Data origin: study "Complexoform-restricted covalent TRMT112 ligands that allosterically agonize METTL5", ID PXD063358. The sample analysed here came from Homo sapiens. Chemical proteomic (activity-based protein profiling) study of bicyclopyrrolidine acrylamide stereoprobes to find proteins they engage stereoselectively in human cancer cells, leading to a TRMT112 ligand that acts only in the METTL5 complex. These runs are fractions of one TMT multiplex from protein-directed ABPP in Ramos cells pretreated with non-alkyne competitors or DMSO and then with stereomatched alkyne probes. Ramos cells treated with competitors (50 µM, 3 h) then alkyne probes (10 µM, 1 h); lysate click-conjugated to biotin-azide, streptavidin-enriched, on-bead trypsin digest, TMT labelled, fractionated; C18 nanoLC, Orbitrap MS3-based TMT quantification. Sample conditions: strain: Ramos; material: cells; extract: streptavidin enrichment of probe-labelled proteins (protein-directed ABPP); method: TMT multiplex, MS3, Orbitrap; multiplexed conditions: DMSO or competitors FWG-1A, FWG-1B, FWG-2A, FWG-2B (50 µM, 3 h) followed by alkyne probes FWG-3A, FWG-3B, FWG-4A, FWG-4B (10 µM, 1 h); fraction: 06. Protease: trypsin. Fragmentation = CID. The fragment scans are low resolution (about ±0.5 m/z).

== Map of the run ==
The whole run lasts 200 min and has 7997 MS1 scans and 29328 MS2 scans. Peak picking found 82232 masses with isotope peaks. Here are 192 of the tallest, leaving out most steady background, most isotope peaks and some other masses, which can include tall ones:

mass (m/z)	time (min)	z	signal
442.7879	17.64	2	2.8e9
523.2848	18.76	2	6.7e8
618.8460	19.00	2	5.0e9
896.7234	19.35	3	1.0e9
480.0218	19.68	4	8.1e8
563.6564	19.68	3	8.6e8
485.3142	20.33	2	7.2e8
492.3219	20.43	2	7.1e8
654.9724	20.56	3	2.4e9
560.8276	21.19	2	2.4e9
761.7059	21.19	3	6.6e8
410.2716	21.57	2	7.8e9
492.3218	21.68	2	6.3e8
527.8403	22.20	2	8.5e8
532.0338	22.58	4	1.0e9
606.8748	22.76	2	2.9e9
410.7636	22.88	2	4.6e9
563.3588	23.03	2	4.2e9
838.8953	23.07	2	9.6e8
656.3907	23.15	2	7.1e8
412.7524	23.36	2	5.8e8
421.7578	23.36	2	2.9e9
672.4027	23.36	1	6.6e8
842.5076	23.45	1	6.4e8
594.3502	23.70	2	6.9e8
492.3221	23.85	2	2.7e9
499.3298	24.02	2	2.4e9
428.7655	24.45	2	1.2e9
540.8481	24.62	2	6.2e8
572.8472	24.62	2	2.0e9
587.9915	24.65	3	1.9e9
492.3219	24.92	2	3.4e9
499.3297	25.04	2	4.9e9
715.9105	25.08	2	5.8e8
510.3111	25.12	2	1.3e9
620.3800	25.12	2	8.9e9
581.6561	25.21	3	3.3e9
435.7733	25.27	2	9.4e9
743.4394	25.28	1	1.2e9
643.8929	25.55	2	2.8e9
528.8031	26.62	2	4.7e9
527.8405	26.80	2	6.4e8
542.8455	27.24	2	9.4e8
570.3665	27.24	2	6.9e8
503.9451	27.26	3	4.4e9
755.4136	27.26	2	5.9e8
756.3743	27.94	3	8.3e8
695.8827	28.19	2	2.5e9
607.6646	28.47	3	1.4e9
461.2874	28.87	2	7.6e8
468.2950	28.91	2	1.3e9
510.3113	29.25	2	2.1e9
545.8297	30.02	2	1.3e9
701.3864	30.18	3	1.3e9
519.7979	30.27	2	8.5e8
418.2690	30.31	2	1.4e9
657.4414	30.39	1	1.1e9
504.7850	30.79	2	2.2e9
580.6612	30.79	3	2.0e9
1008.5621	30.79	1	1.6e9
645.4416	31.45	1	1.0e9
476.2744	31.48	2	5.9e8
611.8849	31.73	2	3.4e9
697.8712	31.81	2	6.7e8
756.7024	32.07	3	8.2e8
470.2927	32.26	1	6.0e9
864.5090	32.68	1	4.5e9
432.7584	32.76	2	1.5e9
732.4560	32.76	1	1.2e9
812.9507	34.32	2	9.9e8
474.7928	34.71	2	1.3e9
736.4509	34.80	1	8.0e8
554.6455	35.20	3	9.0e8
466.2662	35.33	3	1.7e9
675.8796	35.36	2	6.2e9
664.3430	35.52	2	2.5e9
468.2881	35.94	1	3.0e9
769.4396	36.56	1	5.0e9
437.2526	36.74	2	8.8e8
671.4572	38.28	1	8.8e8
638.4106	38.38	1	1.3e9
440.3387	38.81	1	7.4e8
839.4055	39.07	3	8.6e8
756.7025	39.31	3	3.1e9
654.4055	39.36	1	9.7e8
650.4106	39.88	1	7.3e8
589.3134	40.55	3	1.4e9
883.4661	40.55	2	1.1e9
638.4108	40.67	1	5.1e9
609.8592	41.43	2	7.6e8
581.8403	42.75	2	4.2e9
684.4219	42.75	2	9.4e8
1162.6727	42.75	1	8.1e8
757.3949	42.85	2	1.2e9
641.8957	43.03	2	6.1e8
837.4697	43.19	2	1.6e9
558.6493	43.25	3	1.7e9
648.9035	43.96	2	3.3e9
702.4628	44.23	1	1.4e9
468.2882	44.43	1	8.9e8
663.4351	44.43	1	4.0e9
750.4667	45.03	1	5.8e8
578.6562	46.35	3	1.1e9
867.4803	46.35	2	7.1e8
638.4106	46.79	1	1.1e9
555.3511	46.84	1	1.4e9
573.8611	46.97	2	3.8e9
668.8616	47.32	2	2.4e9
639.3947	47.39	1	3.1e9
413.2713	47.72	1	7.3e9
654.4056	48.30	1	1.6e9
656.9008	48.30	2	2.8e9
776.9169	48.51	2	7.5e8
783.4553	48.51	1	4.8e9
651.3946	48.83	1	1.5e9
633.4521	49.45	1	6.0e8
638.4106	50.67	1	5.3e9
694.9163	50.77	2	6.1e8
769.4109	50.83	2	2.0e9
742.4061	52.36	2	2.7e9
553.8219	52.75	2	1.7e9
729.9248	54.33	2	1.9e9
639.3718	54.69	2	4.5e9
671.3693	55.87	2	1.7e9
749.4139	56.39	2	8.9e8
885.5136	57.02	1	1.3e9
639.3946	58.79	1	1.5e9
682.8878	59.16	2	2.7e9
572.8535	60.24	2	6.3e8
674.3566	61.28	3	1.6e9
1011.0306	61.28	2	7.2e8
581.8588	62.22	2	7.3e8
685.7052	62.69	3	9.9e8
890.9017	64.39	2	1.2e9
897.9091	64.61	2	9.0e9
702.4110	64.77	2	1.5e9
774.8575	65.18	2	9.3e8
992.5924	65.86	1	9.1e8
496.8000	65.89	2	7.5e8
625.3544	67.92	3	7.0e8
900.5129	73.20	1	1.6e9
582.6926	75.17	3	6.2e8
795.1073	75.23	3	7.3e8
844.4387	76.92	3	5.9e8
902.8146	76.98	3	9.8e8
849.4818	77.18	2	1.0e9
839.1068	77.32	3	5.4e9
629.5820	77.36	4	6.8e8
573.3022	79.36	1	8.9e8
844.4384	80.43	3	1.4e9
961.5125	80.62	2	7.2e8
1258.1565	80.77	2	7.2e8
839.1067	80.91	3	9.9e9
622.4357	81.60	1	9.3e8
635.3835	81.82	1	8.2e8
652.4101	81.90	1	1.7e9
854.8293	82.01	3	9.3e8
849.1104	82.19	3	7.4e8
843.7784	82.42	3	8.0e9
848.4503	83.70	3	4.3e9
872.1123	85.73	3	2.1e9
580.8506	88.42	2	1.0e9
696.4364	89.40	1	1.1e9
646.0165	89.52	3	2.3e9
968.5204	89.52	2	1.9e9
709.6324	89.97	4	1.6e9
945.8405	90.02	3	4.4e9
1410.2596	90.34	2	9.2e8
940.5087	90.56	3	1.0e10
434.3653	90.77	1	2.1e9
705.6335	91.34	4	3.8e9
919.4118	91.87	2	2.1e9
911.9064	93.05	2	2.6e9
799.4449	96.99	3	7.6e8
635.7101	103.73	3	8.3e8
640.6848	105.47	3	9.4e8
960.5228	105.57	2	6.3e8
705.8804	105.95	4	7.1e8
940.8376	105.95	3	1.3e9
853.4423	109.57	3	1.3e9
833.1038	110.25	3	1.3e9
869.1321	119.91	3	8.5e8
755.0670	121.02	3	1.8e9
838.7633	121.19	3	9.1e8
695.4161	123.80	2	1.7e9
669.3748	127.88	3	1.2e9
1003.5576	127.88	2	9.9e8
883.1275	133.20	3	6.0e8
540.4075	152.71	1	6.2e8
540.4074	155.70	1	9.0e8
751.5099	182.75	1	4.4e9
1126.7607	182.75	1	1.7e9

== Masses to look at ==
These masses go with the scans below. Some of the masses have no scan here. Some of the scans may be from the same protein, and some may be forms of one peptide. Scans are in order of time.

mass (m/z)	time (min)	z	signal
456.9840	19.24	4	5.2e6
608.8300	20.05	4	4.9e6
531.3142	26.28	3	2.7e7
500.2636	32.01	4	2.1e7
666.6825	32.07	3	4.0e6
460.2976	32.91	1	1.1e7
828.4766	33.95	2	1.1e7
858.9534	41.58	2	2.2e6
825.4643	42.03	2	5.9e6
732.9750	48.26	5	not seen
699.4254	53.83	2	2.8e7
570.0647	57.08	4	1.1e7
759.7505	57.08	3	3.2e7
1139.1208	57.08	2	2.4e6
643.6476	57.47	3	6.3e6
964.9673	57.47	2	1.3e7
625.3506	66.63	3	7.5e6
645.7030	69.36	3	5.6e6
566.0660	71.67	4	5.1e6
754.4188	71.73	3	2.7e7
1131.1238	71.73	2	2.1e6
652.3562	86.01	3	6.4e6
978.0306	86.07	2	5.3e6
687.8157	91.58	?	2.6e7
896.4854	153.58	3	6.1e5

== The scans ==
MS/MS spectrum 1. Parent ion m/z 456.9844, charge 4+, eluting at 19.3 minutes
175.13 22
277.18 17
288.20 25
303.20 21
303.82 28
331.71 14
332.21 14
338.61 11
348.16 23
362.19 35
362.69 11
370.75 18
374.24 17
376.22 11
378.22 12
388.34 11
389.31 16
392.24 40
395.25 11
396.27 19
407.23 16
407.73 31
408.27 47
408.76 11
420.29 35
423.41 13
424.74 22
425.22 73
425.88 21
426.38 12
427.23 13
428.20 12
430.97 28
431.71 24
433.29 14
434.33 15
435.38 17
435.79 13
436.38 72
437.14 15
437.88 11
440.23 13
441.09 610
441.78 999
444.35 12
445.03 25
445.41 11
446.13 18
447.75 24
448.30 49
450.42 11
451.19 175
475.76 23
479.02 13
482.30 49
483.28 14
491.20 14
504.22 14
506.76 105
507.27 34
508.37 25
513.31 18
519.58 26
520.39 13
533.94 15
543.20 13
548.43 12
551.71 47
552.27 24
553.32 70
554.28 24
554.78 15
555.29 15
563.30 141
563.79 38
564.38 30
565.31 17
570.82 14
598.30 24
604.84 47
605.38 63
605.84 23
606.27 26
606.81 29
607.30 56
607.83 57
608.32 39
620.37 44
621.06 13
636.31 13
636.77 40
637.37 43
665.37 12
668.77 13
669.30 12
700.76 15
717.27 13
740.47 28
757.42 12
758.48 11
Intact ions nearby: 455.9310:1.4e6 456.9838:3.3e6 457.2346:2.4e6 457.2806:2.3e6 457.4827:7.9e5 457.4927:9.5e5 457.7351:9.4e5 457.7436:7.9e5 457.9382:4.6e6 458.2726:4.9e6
Call: [+304.2071]-SPPHC[+57.0215]ELM[+15.9949]AGHLR (prob. 0.99)
Source protein: Calcium homeostasis endoplasmic reticulum protein (CHERP, Q8IWX8)
Identified fragments: [(175.13, "y1"), (288.20, "y2"), (425.22, "y3"), (482.30, "y4"), (553.32, "y5"), (392.24, "b1"), (506.76, "b6++"), (563.30, "b7++"), (483.28, "y4 iso1"), (554.28, "y5 iso1")]

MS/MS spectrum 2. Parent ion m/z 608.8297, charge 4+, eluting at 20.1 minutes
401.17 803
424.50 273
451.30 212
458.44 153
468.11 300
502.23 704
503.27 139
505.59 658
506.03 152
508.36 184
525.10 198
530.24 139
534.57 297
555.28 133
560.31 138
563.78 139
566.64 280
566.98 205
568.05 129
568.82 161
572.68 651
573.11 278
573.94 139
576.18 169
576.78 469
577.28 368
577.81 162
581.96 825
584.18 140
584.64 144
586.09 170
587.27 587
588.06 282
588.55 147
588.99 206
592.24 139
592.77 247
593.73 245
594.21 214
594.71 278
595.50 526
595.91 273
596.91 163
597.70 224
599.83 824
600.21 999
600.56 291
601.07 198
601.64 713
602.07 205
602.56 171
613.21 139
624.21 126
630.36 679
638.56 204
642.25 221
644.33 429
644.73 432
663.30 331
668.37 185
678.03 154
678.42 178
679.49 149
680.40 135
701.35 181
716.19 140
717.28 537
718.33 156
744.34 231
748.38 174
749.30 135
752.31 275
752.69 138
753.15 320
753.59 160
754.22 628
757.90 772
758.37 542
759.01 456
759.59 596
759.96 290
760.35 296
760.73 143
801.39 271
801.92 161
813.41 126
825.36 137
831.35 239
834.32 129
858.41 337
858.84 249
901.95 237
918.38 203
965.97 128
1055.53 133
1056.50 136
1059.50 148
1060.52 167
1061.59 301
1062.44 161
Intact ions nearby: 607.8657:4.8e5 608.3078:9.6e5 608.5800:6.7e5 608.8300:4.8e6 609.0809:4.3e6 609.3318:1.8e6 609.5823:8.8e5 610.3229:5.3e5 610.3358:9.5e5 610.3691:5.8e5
Call: [+304.2071]-K[+304.2071]REESYLSNSQTPER (prob. 0.99)
Source protein: HAUS augmin-like complex subunit 6 (HAUS6, Q7Z4H7)
Identified fragments: [(401.17, "y3"), (502.23, "y4"), (630.36, "y5"), (717.28, "y6"), (831.35, "y7"), (918.38, "y8"), (757.90, "b7++"), (801.39, "b8++"), (858.41, "b9++"), (901.95, "b10++"), (965.97, "b11++"), (503.27, "y4 iso1"), (718.33, "y6 iso1")]

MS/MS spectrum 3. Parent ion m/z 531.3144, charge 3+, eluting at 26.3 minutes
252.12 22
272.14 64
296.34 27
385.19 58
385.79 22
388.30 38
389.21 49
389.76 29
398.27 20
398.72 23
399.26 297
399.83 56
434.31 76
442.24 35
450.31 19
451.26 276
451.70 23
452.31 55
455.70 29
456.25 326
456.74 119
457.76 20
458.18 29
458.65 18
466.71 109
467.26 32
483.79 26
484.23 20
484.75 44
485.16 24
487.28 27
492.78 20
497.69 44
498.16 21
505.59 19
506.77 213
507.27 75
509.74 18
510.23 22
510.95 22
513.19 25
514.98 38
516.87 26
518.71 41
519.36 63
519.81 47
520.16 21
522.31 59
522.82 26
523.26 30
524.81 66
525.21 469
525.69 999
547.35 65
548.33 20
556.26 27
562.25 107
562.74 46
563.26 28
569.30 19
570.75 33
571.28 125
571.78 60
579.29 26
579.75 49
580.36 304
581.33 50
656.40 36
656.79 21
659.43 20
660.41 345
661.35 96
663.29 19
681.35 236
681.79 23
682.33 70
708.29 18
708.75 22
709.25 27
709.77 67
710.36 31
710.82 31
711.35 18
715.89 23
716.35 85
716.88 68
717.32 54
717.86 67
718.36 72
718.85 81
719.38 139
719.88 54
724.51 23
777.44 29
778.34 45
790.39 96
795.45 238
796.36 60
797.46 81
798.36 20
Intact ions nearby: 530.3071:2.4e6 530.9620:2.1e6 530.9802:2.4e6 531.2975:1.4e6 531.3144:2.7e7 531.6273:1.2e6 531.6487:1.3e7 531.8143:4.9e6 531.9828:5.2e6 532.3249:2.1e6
Call: [+304.2071]-EILHNTEK[+304.2071] (prob. 0.99)
Source protein: Leucine-rich repeat flightless-interacting protein 1 (LRRFIP1, Q32MZ4)
Identified fragments: [(451.26, "y1"), (580.36, "y2"), (681.35, "y3"), (795.45, "y4"), (466.71, "y5++"), (547.35, "b2"), (660.41, "b3"), (797.46, "b4"), (399.26, "b4++"), (456.25, "b5++"), (506.77, "b6++"), (519.36, "a2"), (562.25, "b7-H2O++ or y2-H2O"), (525.69, "parent-H2O+++"), (548.33, "b2 iso1"), (581.33, "y2 iso1"), (661.35, "b3 iso1"), (796.36, "y4 iso1"), (798.36, "b4 iso1")]

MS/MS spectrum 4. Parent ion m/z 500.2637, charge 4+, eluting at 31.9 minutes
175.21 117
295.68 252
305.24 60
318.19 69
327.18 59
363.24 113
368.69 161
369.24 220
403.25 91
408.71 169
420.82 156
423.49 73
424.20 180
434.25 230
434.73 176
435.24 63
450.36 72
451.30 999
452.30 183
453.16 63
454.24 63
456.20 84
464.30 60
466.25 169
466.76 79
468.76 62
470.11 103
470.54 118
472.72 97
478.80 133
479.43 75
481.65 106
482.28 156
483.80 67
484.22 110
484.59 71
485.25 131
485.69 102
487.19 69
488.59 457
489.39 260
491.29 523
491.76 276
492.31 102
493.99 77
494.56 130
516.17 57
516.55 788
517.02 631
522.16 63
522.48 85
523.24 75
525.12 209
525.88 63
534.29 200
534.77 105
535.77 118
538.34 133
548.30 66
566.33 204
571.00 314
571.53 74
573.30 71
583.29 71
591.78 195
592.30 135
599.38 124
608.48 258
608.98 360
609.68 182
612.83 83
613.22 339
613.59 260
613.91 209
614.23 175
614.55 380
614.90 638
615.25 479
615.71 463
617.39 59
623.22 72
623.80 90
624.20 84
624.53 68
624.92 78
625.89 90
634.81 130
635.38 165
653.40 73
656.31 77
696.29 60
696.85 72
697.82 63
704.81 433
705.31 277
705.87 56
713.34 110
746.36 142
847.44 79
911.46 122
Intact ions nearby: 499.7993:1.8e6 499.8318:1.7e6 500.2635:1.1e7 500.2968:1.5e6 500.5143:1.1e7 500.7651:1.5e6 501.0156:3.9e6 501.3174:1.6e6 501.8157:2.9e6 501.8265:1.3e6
Call: [+304.2071]-ERPEDRPTFDYLR (prob. 0.99)
Source protein: Tyrosine-protein kinase Lck (LCK, P06239)
Identified fragments: [(175.21, "y1"), (451.30, "y3"), (566.33, "y4"), (713.34, "y5"), (911.46, "y7"), (456.20, "y7++"), (534.29, "y8++"), (591.78, "y9++"), (656.31, "y10++"), (704.81, "y11++"), (434.25, "b1"), (295.68, "b2++"), (408.71, "b4++"), (466.25, "b5++"), (517.02, "b10+++"), (571.00, "b11+++"), (608.98, "b12+++"), (548.30, "y4-H2O"), (452.30, "y3 iso1")]

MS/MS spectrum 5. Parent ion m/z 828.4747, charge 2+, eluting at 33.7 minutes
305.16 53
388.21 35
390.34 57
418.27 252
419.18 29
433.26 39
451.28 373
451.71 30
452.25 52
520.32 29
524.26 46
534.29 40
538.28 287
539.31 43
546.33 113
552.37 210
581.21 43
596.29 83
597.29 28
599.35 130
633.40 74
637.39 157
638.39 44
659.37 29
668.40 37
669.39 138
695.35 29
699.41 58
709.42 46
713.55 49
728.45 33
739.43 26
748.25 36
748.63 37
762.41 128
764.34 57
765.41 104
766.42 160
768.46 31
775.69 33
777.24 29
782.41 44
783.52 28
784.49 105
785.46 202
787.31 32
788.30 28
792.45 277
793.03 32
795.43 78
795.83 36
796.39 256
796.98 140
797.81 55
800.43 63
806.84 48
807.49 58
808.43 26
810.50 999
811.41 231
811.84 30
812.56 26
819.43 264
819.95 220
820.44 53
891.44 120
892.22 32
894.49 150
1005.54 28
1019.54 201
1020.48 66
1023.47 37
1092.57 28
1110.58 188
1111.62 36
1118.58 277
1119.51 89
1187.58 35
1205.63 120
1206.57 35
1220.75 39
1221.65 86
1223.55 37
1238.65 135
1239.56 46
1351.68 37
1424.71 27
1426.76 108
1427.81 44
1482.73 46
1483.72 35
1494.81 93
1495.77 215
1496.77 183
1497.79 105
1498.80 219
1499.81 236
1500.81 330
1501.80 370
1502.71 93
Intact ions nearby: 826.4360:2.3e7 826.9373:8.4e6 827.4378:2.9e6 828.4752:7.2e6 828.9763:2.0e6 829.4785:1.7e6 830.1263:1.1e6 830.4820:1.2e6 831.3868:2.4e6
Call: [+304.2071]-LQSEEQVSK[+304.2071] (prob. 0.99)
Source protein: F-BAR domain only protein 1 (FCHO1, O14526)
Identified fragments: [(451.28, "y1"), (538.28, "y2"), (637.39, "y3"), (765.41, "y4"), (894.49, "y5"), (1023.47, "y6"), (1110.58, "y7"), (1238.65, "y8"), (418.27, "b1"), (546.33, "b2"), (633.40, "b3"), (762.41, "b4"), (891.44, "b5"), (1019.54, "b6"), (1118.58, "b7"), (1205.63, "b8"), (433.26, "y1-H2O"), (520.32, "y2-H2O"), (1005.54, "y6-H2O"), (1092.57, "y7-H2O"), (1221.65, "y8-NH3"), (1187.58, "b8-H2O"), (390.34, "a1"), (819.43, "parent-H2O++"), (419.18, "b1 iso1"), (539.31, "y2 iso1"), (638.39, "y3 iso1"), (1020.48, "b6 iso1"), (1111.62, "y7 iso1"), (1119.51, "b7 iso1"), (1206.57, "b8 iso1"), (1239.56, "y8 iso1")]

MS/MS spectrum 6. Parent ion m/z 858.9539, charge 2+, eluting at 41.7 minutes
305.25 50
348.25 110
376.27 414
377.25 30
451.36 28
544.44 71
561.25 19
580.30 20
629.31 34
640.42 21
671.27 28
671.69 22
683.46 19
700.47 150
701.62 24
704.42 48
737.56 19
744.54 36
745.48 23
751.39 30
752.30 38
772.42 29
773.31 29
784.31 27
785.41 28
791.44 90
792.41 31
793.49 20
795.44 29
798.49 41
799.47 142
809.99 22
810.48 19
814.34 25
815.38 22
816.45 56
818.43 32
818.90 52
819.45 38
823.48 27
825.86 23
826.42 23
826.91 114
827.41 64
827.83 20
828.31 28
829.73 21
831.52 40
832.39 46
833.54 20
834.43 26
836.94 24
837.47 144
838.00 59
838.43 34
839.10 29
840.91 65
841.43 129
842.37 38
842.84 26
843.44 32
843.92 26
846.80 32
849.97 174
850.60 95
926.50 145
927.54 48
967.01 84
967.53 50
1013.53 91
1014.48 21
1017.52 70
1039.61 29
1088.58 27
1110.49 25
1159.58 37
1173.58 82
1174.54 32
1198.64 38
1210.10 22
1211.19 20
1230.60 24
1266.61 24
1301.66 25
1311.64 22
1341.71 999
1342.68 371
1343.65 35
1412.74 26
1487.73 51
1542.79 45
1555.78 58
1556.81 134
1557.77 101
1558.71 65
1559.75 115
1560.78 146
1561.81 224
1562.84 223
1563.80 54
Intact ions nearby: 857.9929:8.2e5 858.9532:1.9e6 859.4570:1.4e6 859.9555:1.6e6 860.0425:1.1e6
Call: [+304.2071]-APAC[+57.0215]SPEAAAAQLR (prob. 0.99)
Source protein: F-BAR domain only protein 1 (FCHO1, O14526)
Identified fragments: [(629.31, "y6"), (700.47, "y7"), (926.50, "y9"), (1013.53, "y10"), (1173.58, "y11"), (1341.71, "y13"), (376.27, "b1"), (544.44, "b3"), (704.42, "b4"), (791.44, "b5"), (1017.52, "b7"), (1088.58, "b8"), (1159.58, "b9"), (1230.60, "b10"), (1301.66, "b11"), (1542.79, "b13"), (683.46, "y7-NH3"), (1412.74, "b12-NH3"), (348.25, "a1"), (849.97, "parent-H2O++"), (377.25, "b1 iso1"), (701.62, "y7 iso1"), (792.41, "b5 iso1"), (927.54, "y9 iso1"), (1014.48, "y10 iso1"), (1174.54, "y11 iso1"), (1342.68, "y13 iso1")]

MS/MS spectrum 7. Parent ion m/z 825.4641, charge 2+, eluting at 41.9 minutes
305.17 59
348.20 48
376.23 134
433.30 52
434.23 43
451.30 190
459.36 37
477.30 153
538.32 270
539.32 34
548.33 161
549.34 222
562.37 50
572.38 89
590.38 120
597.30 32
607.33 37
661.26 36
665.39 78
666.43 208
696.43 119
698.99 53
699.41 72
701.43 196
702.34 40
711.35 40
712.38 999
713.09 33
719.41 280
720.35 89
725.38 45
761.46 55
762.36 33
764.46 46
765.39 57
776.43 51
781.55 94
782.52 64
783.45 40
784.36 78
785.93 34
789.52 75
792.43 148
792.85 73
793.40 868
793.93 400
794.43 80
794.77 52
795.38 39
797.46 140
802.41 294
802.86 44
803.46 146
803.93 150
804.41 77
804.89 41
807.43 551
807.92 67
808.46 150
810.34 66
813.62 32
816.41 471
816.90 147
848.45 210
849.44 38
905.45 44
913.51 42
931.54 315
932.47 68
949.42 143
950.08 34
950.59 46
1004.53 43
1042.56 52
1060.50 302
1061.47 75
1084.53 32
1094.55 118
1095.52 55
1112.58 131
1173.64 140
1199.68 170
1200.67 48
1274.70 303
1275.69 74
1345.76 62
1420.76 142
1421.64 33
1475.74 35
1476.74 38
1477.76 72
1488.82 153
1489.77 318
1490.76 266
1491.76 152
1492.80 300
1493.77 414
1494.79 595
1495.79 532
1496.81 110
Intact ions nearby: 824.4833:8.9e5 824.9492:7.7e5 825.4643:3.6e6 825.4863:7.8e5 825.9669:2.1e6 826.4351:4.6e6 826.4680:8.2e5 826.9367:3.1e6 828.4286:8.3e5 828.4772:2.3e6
Call: [+304.2071]-ATIEETYSK[+304.2071] (prob. 0.99)
Source protein: F-BAR domain only protein 1 (FCHO1, O14526)
Identified fragments: [(451.30, "y1"), (538.32, "y2"), (701.43, "y3"), (802.41, "y4"), (931.54, "y5"), (1060.50, "y6"), (1173.64, "y7"), (1274.70, "y8"), (376.23, "b1"), (477.30, "b2"), (590.38, "b3"), (719.41, "b4"), (848.45, "b5"), (949.42, "b6"), (1112.58, "b7"), (1199.68, "b8"), (433.30, "y1-H2O"), (784.36, "y4-H2O"), (913.51, "y5-H2O"), (1042.56, "y6-H2O"), (459.36, "b2-H2O"), (572.38, "b3-H2O"), (1094.55, "b7-H2O"), (348.20, "a1"), (562.37, "a3"), (1084.53, "a7"), (816.41, "parent-H2O++"), (539.32, "y2 iso1"), (702.34, "y3 iso1"), (720.35, "b4 iso1"), (849.44, "b5 iso1"), (932.47, "y5 iso1"), (1061.47, "y6 iso1"), (1095.52, "b7-H2O iso1"), (1200.67, "b8 iso1"), (1275.69, "y8 iso1")]

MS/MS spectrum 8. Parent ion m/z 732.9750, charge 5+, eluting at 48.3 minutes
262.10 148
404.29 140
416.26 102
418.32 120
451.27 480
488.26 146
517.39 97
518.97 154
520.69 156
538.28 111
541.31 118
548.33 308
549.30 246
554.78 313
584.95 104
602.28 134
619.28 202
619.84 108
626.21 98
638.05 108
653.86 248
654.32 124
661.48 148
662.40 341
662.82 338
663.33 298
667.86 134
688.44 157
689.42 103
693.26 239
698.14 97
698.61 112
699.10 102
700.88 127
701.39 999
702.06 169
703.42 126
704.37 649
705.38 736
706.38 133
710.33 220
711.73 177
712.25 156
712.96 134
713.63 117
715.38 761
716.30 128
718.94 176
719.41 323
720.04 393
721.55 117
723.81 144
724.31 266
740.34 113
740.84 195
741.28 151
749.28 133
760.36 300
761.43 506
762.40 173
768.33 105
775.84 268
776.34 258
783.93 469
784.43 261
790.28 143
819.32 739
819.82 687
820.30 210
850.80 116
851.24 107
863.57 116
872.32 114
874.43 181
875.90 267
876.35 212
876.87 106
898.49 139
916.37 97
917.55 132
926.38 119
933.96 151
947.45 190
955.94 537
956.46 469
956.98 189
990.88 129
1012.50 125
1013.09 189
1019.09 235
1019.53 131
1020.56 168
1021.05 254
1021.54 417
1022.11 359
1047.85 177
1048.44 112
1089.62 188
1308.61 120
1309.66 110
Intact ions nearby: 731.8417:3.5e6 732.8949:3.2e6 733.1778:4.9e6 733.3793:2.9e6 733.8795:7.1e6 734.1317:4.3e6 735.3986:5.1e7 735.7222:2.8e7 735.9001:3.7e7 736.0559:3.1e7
Call: [+304.2071]-K[+304.2071]ALDSNSLENDDLSAPGREPGHFNPESR (prob. 0.99)
Source protein: Leucine-rich repeat flightless-interacting protein 1 (LRRFIP1, Q32MZ4)
Identified fragments: [(262.10, "y2"), (488.26, "y4"), (602.28, "y5"), (749.28, "y6"), (775.84, "y14++"), (819.32, "y15++"), (990.88, "y18++"), (518.97, "b4++"), (662.82, "b7++"), (719.41, "b8++"), (783.93, "b9++"), (898.49, "b11++"), (955.94, "b12++"), (1012.50, "b13++"), (1308.61, "y11-NH3"), (875.90, "y16++ or y24+++"), (1309.66, "y11-NH3 iso1")]

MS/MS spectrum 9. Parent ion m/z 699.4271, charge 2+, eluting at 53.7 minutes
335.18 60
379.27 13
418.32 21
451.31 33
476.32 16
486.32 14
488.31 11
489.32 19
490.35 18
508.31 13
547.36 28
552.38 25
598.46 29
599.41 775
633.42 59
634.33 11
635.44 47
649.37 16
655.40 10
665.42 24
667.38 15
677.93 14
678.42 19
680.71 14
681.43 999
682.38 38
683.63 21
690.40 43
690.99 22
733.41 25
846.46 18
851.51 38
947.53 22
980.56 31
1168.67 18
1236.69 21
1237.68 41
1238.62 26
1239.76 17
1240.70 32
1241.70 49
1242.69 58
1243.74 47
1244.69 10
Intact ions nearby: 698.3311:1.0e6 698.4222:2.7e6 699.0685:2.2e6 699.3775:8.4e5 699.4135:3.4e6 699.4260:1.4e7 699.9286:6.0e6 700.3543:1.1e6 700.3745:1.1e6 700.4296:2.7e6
Call: [+304.2071]-LEGELTK[+304.2071] (prob. 0.90)
Source protein: Spliceosome associated factor 3, U4/U6 recycling protein (SART3, Q15020)
Identified fragments: [(451.31, "y1"), (552.38, "y2"), (665.42, "y3"), (851.51, "y5"), (980.56, "y6"), (418.32, "b1"), (547.36, "b2"), (733.41, "b4"), (846.46, "b5"), (947.53, "b6"), (690.40, "parent-H2O++")]

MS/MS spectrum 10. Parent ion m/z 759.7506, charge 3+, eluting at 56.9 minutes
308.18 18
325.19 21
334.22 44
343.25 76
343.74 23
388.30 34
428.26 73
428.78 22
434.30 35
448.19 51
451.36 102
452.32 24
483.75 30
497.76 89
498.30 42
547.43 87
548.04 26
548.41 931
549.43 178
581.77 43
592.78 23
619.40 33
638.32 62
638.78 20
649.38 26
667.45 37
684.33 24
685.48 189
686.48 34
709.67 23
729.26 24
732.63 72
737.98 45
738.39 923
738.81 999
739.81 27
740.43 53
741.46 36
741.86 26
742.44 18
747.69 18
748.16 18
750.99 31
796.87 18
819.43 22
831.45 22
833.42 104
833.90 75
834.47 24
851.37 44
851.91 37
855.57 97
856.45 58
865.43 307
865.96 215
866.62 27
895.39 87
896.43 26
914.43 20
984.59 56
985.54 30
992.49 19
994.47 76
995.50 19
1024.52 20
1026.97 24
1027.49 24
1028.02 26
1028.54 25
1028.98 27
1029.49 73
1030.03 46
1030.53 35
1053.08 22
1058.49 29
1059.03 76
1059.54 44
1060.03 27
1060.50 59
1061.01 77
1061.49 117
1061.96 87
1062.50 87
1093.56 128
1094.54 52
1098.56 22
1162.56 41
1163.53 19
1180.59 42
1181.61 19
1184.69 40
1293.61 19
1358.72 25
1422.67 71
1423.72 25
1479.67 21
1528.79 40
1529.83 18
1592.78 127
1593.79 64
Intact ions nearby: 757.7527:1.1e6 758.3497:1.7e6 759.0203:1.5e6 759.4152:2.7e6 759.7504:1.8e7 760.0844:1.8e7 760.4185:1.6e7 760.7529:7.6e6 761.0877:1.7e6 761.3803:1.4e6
Call: [+304.2071]-EQGM[+15.9949]EVVSIEGIHPK[+304.2071] (prob. 0.99)
Source protein: Kelch-like ECH-associated protein 1 (KEAP1, Q14145)
Identified fragments: [(451.36, "y1"), (548.41, "y2"), (685.48, "y3"), (343.25, "y3++"), (855.57, "y5"), (984.59, "y6"), (1184.69, "y8"), (619.40, "b3"), (895.39, "b5"), (994.47, "b6"), (497.76, "b6++"), (1093.56, "b7"), (547.43, "b7++"), (1180.59, "b8"), (1293.61, "b9"), (1422.67, "b10"), (1479.67, "b11"), (740.43, "b11++"), (1592.78, "b12"), (865.43, "b13++"), (667.45, "y3-H2O"), (1162.56, "b8-H2O"), (738.39, "a4"), (452.32, "y1 iso1"), (686.48, "y3 iso1"), (896.43, "b5 iso1"), (985.54, "y6 iso1"), (995.50, "b6 iso1"), (1094.54, "b7 iso1"), (1181.61, "b8 iso1"), (1423.72, "b10 iso1"), (1593.79, "b12 iso1")]

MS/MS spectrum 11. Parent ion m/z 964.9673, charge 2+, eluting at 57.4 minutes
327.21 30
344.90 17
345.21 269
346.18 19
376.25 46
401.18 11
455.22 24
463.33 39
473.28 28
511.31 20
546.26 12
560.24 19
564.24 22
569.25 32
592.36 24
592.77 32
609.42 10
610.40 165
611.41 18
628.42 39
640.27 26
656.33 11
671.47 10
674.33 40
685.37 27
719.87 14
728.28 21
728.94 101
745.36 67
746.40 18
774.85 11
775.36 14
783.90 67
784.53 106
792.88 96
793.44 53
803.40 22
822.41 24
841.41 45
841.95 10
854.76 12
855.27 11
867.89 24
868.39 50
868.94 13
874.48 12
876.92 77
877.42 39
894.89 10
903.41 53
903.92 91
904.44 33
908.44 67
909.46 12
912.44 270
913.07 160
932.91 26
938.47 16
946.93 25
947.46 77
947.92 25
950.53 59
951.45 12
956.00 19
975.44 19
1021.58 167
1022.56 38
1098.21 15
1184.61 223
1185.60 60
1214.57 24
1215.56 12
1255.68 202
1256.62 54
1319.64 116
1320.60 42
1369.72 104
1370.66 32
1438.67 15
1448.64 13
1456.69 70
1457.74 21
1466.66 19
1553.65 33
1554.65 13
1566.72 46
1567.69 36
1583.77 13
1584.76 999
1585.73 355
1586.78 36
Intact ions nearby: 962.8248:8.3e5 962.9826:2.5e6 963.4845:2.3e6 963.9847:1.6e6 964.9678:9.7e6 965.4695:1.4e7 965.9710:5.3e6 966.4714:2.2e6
Call: [+304.2071]-ASFPDQAYANSQPAAS (prob. 0.99)
Source protein: Signaling threshold-regulating transmembrane adapter 1 (SIT1, Q9Y3P8)
Identified fragments: [(345.21, "y4"), (473.28, "y5"), (674.33, "y7"), (745.36, "y8"), (908.44, "y9"), (1319.64, "y13"), (1553.65, "y15"), (376.25, "b1"), (463.33, "b2"), (610.40, "b3"), (822.41, "b5"), (950.53, "b6"), (1021.58, "b7"), (1184.61, "b8"), (1255.68, "b9"), (1369.72, "b10"), (1456.69, "b11"), (1584.76, "b12"), (327.21, "y4-H2O"), (455.22, "y5-H2O"), (728.28, "y8-NH3"), (592.36, "b3-H2O"), (1566.72, "b12-H2O"), (611.41, "b3 iso1"), (746.40, "y8 iso1"), (909.46, "y9 iso1"), (951.45, "b6 iso1"), (1022.56, "b7 iso1"), (1185.60, "b8 iso1"), (1256.62, "b9 iso1"), (1320.60, "y13 iso1"), (1370.66, "b10 iso1"), (1457.74, "b11 iso1"), (1554.65, "y15 iso1"), (1585.73, "b12 iso1")]

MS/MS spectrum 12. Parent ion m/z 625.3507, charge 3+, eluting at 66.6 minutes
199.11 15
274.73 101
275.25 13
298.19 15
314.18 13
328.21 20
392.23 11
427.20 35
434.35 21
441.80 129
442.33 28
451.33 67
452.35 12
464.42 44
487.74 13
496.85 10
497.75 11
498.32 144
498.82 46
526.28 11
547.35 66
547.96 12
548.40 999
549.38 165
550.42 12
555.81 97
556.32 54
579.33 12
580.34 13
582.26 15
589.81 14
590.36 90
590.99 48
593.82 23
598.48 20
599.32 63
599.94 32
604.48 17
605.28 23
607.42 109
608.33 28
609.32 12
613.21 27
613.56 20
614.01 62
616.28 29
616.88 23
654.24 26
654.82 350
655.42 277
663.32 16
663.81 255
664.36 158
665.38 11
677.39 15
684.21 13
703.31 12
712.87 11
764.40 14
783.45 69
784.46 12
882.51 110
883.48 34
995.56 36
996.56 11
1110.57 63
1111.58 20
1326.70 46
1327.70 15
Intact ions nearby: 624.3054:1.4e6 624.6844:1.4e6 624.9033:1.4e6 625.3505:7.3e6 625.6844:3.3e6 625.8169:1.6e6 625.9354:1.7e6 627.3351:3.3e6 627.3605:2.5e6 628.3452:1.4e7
Call: [+304.2071]-YSEVVLDSEPK[+304.2071] (prob. 0.99)
Source protein: Signaling threshold-regulating transmembrane adapter 1 (SIT1, Q9Y3P8)
Identified fragments: [(451.33, "y1"), (548.40, "y2"), (274.73, "y2++"), (783.45, "b4"), (882.51, "b5"), (441.80, "b5++"), (995.56, "b6"), (498.32, "b6++"), (1110.57, "b7"), (555.81, "b7++"), (599.32, "b8++"), (1326.70, "b9"), (663.81, "b9++"), (434.35, "y1-NH3"), (590.36, "b8-H2O++"), (654.82, "b9-H2O++"), (452.35, "y1 iso1"), (549.38, "y2 iso1"), (784.46, "b4 iso1"), (883.48, "b5 iso1"), (996.56, "b6 iso1"), (1111.58, "b7 iso1"), (1327.70, "b9 iso1")]

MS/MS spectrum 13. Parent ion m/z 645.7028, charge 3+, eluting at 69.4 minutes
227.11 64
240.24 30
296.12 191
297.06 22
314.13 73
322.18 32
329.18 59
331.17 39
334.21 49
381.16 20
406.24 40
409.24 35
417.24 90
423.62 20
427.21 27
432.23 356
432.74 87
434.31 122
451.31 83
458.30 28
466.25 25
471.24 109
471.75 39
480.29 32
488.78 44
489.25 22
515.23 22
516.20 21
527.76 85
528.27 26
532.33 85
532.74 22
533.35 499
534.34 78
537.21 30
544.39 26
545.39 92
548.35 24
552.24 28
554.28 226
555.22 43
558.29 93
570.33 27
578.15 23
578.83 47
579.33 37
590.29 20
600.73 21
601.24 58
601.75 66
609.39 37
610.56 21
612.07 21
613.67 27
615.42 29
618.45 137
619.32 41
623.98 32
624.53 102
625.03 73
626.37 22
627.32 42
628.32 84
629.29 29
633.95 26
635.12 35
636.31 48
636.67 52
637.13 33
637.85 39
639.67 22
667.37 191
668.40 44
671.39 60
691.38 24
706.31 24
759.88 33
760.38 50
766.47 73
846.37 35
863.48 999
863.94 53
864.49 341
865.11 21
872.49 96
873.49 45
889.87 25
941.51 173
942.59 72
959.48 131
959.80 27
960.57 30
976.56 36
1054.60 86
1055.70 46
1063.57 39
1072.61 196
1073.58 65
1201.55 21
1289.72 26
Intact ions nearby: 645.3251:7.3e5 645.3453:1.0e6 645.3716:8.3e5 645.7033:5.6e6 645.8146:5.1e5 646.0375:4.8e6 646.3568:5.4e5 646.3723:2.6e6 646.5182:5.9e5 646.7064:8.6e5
Call: [+304.2071]-EVLPESLPVLHNQR (prob. 0.99)
Source protein: HAUS augmin-like complex subunit 6 (HAUS6, Q7Z4H7)
Identified fragments: [(417.24, "y3"), (554.28, "y4"), (667.37, "y5"), (766.47, "y6"), (863.48, "y7"), (432.23, "y7++"), (976.56, "y8"), (488.78, "y8++"), (1063.57, "y9"), (532.33, "y9++"), (1289.72, "y11"), (434.31, "b1"), (533.35, "b2"), (872.49, "b5"), (959.48, "b6"), (1072.61, "b7"), (628.32, "b3-H2O"), (941.51, "b6-H2O"), (1054.60, "b7-H2O"), (527.76, "b7-H2O++"), (406.24, "a1"), (618.45, "a3"), (534.34, "b2 iso1"), (555.22, "y4 iso1"), (629.29, "b3-H2O iso1"), (668.40, "y5 iso1"), (873.49, "b5 iso1"), (942.59, "b6-H2O iso1"), (1055.70, "b7-H2O iso1"), (1073.58, "b7 iso1")]

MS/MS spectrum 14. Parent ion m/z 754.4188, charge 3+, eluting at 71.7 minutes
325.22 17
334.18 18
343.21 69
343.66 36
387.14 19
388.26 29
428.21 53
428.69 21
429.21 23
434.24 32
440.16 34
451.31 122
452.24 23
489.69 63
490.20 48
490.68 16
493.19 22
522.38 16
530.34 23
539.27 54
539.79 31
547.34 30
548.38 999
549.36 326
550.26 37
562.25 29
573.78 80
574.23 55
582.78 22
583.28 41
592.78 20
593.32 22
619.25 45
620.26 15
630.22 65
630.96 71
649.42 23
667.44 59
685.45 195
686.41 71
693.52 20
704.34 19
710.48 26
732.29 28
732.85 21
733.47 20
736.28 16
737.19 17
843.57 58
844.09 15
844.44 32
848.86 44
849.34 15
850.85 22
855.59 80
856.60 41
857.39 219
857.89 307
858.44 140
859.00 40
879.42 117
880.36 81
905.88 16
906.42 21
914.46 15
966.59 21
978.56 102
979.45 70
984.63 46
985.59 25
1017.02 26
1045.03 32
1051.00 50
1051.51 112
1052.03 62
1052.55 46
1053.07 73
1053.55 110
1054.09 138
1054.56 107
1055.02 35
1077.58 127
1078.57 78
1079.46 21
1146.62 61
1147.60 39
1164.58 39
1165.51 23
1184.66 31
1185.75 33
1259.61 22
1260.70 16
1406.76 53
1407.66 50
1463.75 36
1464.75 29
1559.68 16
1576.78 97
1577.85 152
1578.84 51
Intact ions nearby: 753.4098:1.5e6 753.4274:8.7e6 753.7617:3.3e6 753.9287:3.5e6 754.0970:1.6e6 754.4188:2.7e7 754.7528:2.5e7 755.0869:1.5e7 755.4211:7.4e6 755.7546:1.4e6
Against scan 10, this peptide measures about 16.00 Da lighter. Shared peaks include that scan's y1, y2, y3, y3++, y5, y6 and y8. Shifted by that mass, divided by the ion's charge: that scan's b5 to 879.42, b6 to 978.56, b7 to 1077.58, b7++ to 539.27, b8 to 1164.58.
Call: [+304.2071]-EQGMEVVSIEGIHPK[+304.2071] (prob. 0.99)
Source protein: Kelch-like ECH-associated protein 1 (KEAP1, Q14145)
Identified fragments: [(451.31, "y1"), (548.38, "y2"), (685.45, "y3"), (343.21, "y3++"), (855.59, "y5"), (984.63, "y6"), (1184.66, "y8"), (434.24, "b1"), (562.25, "b2"), (879.42, "b5"), (978.56, "b6"), (1077.58, "b7"), (539.27, "b7++"), (1164.58, "b8"), (582.78, "b8++"), (1406.76, "b10"), (1463.75, "b11"), (1576.78, "b12"), (857.89, "b13++"), (667.44, "y3-H2O"), (966.59, "y6-H2O"), (1146.62, "b8-H2O"), (573.78, "b8-H2O++"), (452.24, "y1 iso1"), (686.41, "y3 iso1"), (856.60, "y5 iso1"), (880.36, "b5 iso1"), (979.45, "b6 iso1"), (985.59, "y6 iso1"), (1078.57, "b7 iso1"), (1165.51, "b8 iso1"), (1407.66, "b10 iso1"), (1464.75, "b11 iso1")]

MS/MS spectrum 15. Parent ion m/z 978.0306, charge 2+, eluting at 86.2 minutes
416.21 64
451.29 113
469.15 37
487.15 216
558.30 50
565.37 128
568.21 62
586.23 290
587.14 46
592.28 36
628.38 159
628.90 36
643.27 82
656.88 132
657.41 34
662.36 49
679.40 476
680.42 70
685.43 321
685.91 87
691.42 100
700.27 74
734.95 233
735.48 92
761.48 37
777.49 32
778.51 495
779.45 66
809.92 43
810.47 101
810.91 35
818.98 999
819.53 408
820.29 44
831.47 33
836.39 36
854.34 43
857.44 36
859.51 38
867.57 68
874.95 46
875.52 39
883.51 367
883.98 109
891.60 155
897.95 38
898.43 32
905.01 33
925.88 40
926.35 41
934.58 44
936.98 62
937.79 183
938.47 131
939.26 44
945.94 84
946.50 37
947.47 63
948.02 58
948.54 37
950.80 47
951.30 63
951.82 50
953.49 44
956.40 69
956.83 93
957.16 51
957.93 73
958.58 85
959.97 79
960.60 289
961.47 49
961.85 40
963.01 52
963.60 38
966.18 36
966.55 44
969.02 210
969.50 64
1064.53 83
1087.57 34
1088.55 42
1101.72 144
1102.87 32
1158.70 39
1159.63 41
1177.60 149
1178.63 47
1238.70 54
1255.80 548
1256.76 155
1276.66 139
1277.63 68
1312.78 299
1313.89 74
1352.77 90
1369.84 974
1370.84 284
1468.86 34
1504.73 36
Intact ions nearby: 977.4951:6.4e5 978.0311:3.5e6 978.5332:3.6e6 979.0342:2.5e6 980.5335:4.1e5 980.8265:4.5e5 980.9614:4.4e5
Call: [+42.0106]-M[+15.9949]EPAVGGPGPLIVNNK[+304.2071] (prob. 0.99)
Source protein: Striatin-interacting protein 1 (STRIP1, Q5VSL9)
Identified fragments: [(451.29, "y1"), (565.37, "y2"), (679.40, "y3"), (778.51, "y4"), (891.60, "y5"), (1101.72, "y7"), (1158.70, "y8"), (1255.80, "y9"), (628.38, "y9++"), (1312.78, "y10"), (656.88, "y10++"), (1369.84, "y11"), (685.43, "y11++"), (1468.86, "y12"), (734.95, "y12++"), (818.98, "y14++"), (883.51, "y15++"), (416.21, "b3"), (487.15, "b4"), (586.23, "b5"), (643.27, "b6"), (700.27, "b7"), (854.34, "b9"), (1064.53, "b11"), (1177.60, "b12"), (1276.66, "b13"), (1504.73, "b15"), (662.36, "y3-NH3"), (761.48, "y4-NH3"), (1352.77, "y11-NH3"), (469.15, "b4-H2O"), (568.21, "b5-H2O"), (836.39, "b9-H2O"), (1159.63, "b12-H2O"), (558.30, "a5"), (969.02, "parent-H2O++"), (587.14, "b5 iso1"), (680.42, "y3 iso1"), (1102.87, "y7 iso1"), (1178.63, "b12 iso1"), (1256.76, "y9 iso1"), (1277.63, "b13 iso1"), (1313.89, "y10 iso1"), (1370.84, "y11 iso1")]

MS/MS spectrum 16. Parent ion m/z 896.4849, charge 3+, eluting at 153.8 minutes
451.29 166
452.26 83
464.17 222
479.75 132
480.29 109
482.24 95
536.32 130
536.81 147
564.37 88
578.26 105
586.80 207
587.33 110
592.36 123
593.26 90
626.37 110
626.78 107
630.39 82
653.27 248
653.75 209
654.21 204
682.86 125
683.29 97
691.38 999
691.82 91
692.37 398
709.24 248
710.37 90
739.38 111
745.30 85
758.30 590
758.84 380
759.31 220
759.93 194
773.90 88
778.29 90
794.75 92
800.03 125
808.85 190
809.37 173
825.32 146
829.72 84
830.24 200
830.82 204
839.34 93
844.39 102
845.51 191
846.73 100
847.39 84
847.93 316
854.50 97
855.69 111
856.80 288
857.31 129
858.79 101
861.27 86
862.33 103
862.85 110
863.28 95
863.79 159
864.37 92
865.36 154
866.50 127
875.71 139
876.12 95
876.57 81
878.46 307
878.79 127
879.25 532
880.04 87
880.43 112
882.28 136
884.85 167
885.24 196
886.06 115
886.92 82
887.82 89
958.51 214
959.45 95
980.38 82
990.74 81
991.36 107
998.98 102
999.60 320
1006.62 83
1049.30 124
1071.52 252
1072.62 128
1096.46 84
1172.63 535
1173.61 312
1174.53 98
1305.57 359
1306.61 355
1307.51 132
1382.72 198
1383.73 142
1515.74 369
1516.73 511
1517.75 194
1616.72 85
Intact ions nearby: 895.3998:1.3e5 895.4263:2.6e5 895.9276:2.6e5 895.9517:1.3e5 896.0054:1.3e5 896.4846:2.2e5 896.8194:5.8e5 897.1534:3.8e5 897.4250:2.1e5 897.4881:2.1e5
Call: [+304.2071]-ETGVPGLLTPLPDLDGVYELER (prob. 0.99)
Source protein: 2-(3-amino-3-carboxypropyl)histidine synthase subunit 2 (DPH2, Q9BQC3)
Identified fragments: [(709.24, "y5"), (865.36, "y7"), (980.38, "y8"), (1305.57, "y11"), (653.27, "y11++"), (1515.74, "y13"), (758.30, "y13++"), (1616.72, "y14"), (808.85, "y14++"), (998.98, "y18++"), (592.36, "b3"), (691.38, "b4"), (958.51, "b7"), (1172.63, "b9"), (1382.72, "b11"), (691.82, "b11++"), (854.50, "b14++"), (847.39, "y7-H2O"), (845.51, "b6 or b14-H2O++"), (1071.52, "b8 or b18++"), (710.37, "y5 iso1"), (959.45, "b7 iso1"), (1173.61, "b9 iso1"), (1306.61, "y11 iso1"), (1383.73, "b11 iso1")]

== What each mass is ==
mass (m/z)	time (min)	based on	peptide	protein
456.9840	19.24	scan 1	[+304.2071]-SPPHC[+57.0215]ELM[+15.9949]AGHLR	CHERP
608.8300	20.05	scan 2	[+304.2071]-K[+304.2071]REESYLSNSQTPER	HAUS6
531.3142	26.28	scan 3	[+304.2071]-EILHNTEK[+304.2071]	LRRFIP1
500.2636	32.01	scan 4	[+304.2071]-ERPEDRPTFDYLR	LCK
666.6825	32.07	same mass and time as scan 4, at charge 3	[+304.2071]-ERPEDRPTFDYLR	LCK
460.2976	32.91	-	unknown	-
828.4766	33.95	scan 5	[+304.2071]-LQSEEQVSK[+304.2071]	FCHO1
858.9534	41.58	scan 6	[+304.2071]-APAC[+57.0215]SPEAAAAQLR	FCHO1
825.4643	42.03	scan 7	[+304.2071]-ATIEETYSK[+304.2071]	FCHO1
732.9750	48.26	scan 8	[+304.2071]-K[+304.2071]ALDSNSLENDDLSAPGREPGHFNPESR	LRRFIP1
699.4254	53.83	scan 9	[+304.2071]-LEGELTK[+304.2071]	SART3
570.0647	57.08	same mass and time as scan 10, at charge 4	[+304.2071]-EQGM[+15.9949]EVVSIEGIHPK[+304.2071]	KEAP1
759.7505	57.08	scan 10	[+304.2071]-EQGM[+15.9949]EVVSIEGIHPK[+304.2071]	KEAP1
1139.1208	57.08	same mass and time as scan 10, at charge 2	[+304.2071]-EQGM[+15.9949]EVVSIEGIHPK[+304.2071]	KEAP1
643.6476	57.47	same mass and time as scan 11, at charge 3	[+304.2071]-ASFPDQAYANSQPAAS	SIT1
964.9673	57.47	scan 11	[+304.2071]-ASFPDQAYANSQPAAS	SIT1
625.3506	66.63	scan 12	[+304.2071]-YSEVVLDSEPK[+304.2071]	SIT1
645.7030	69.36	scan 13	[+304.2071]-EVLPESLPVLHNQR	HAUS6
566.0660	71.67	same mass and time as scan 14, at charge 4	[+304.2071]-EQGMEVVSIEGIHPK[+304.2071]	KEAP1
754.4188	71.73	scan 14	[+304.2071]-EQGMEVVSIEGIHPK[+304.2071]	KEAP1
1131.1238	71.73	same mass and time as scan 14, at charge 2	[+304.2071]-EQGMEVVSIEGIHPK[+304.2071]	KEAP1
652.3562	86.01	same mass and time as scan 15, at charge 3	[+42.0106]-M[+15.9949]EPAVGGPGPLIVNNK[+304.2071]	STRIP1
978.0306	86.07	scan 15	[+42.0106]-M[+15.9949]EPAVGGPGPLIVNNK[+304.2071]	STRIP1
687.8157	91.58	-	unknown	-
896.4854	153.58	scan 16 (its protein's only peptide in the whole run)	[+304.2071]-ETGVPGLLTPLPDLDGVYELER	DPH2 (rests on one peptide)

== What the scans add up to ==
- Scans 2 and 13: 2 peptides of HAUS augmin-like complex subunit 6 (HAUS6, Q7Z4H7). These scans cover residues 619-632 and 847-861 of its 955 residues.
- Scans 3 and 8: 2 peptides of Leucine-rich repeat flightless-interacting protein 1 (LRRFIP1, Q32MZ4). These scans cover residues 316-323 and 762-789 of its 808 residues.
- Scans 5, 6 and 7: 3 peptides of F-BAR domain only protein 1 (FCHO1, O14526). These scans cover residues 41-49, 368-381 and 425-433 of its 889 residues.
- Scans 11 and 12: 2 peptides of Signaling threshold-regulating transmembrane adapter 1 (SIT1, Q9Y3P8). These scans cover residues 148-158 and 181-196 of its 196 residues.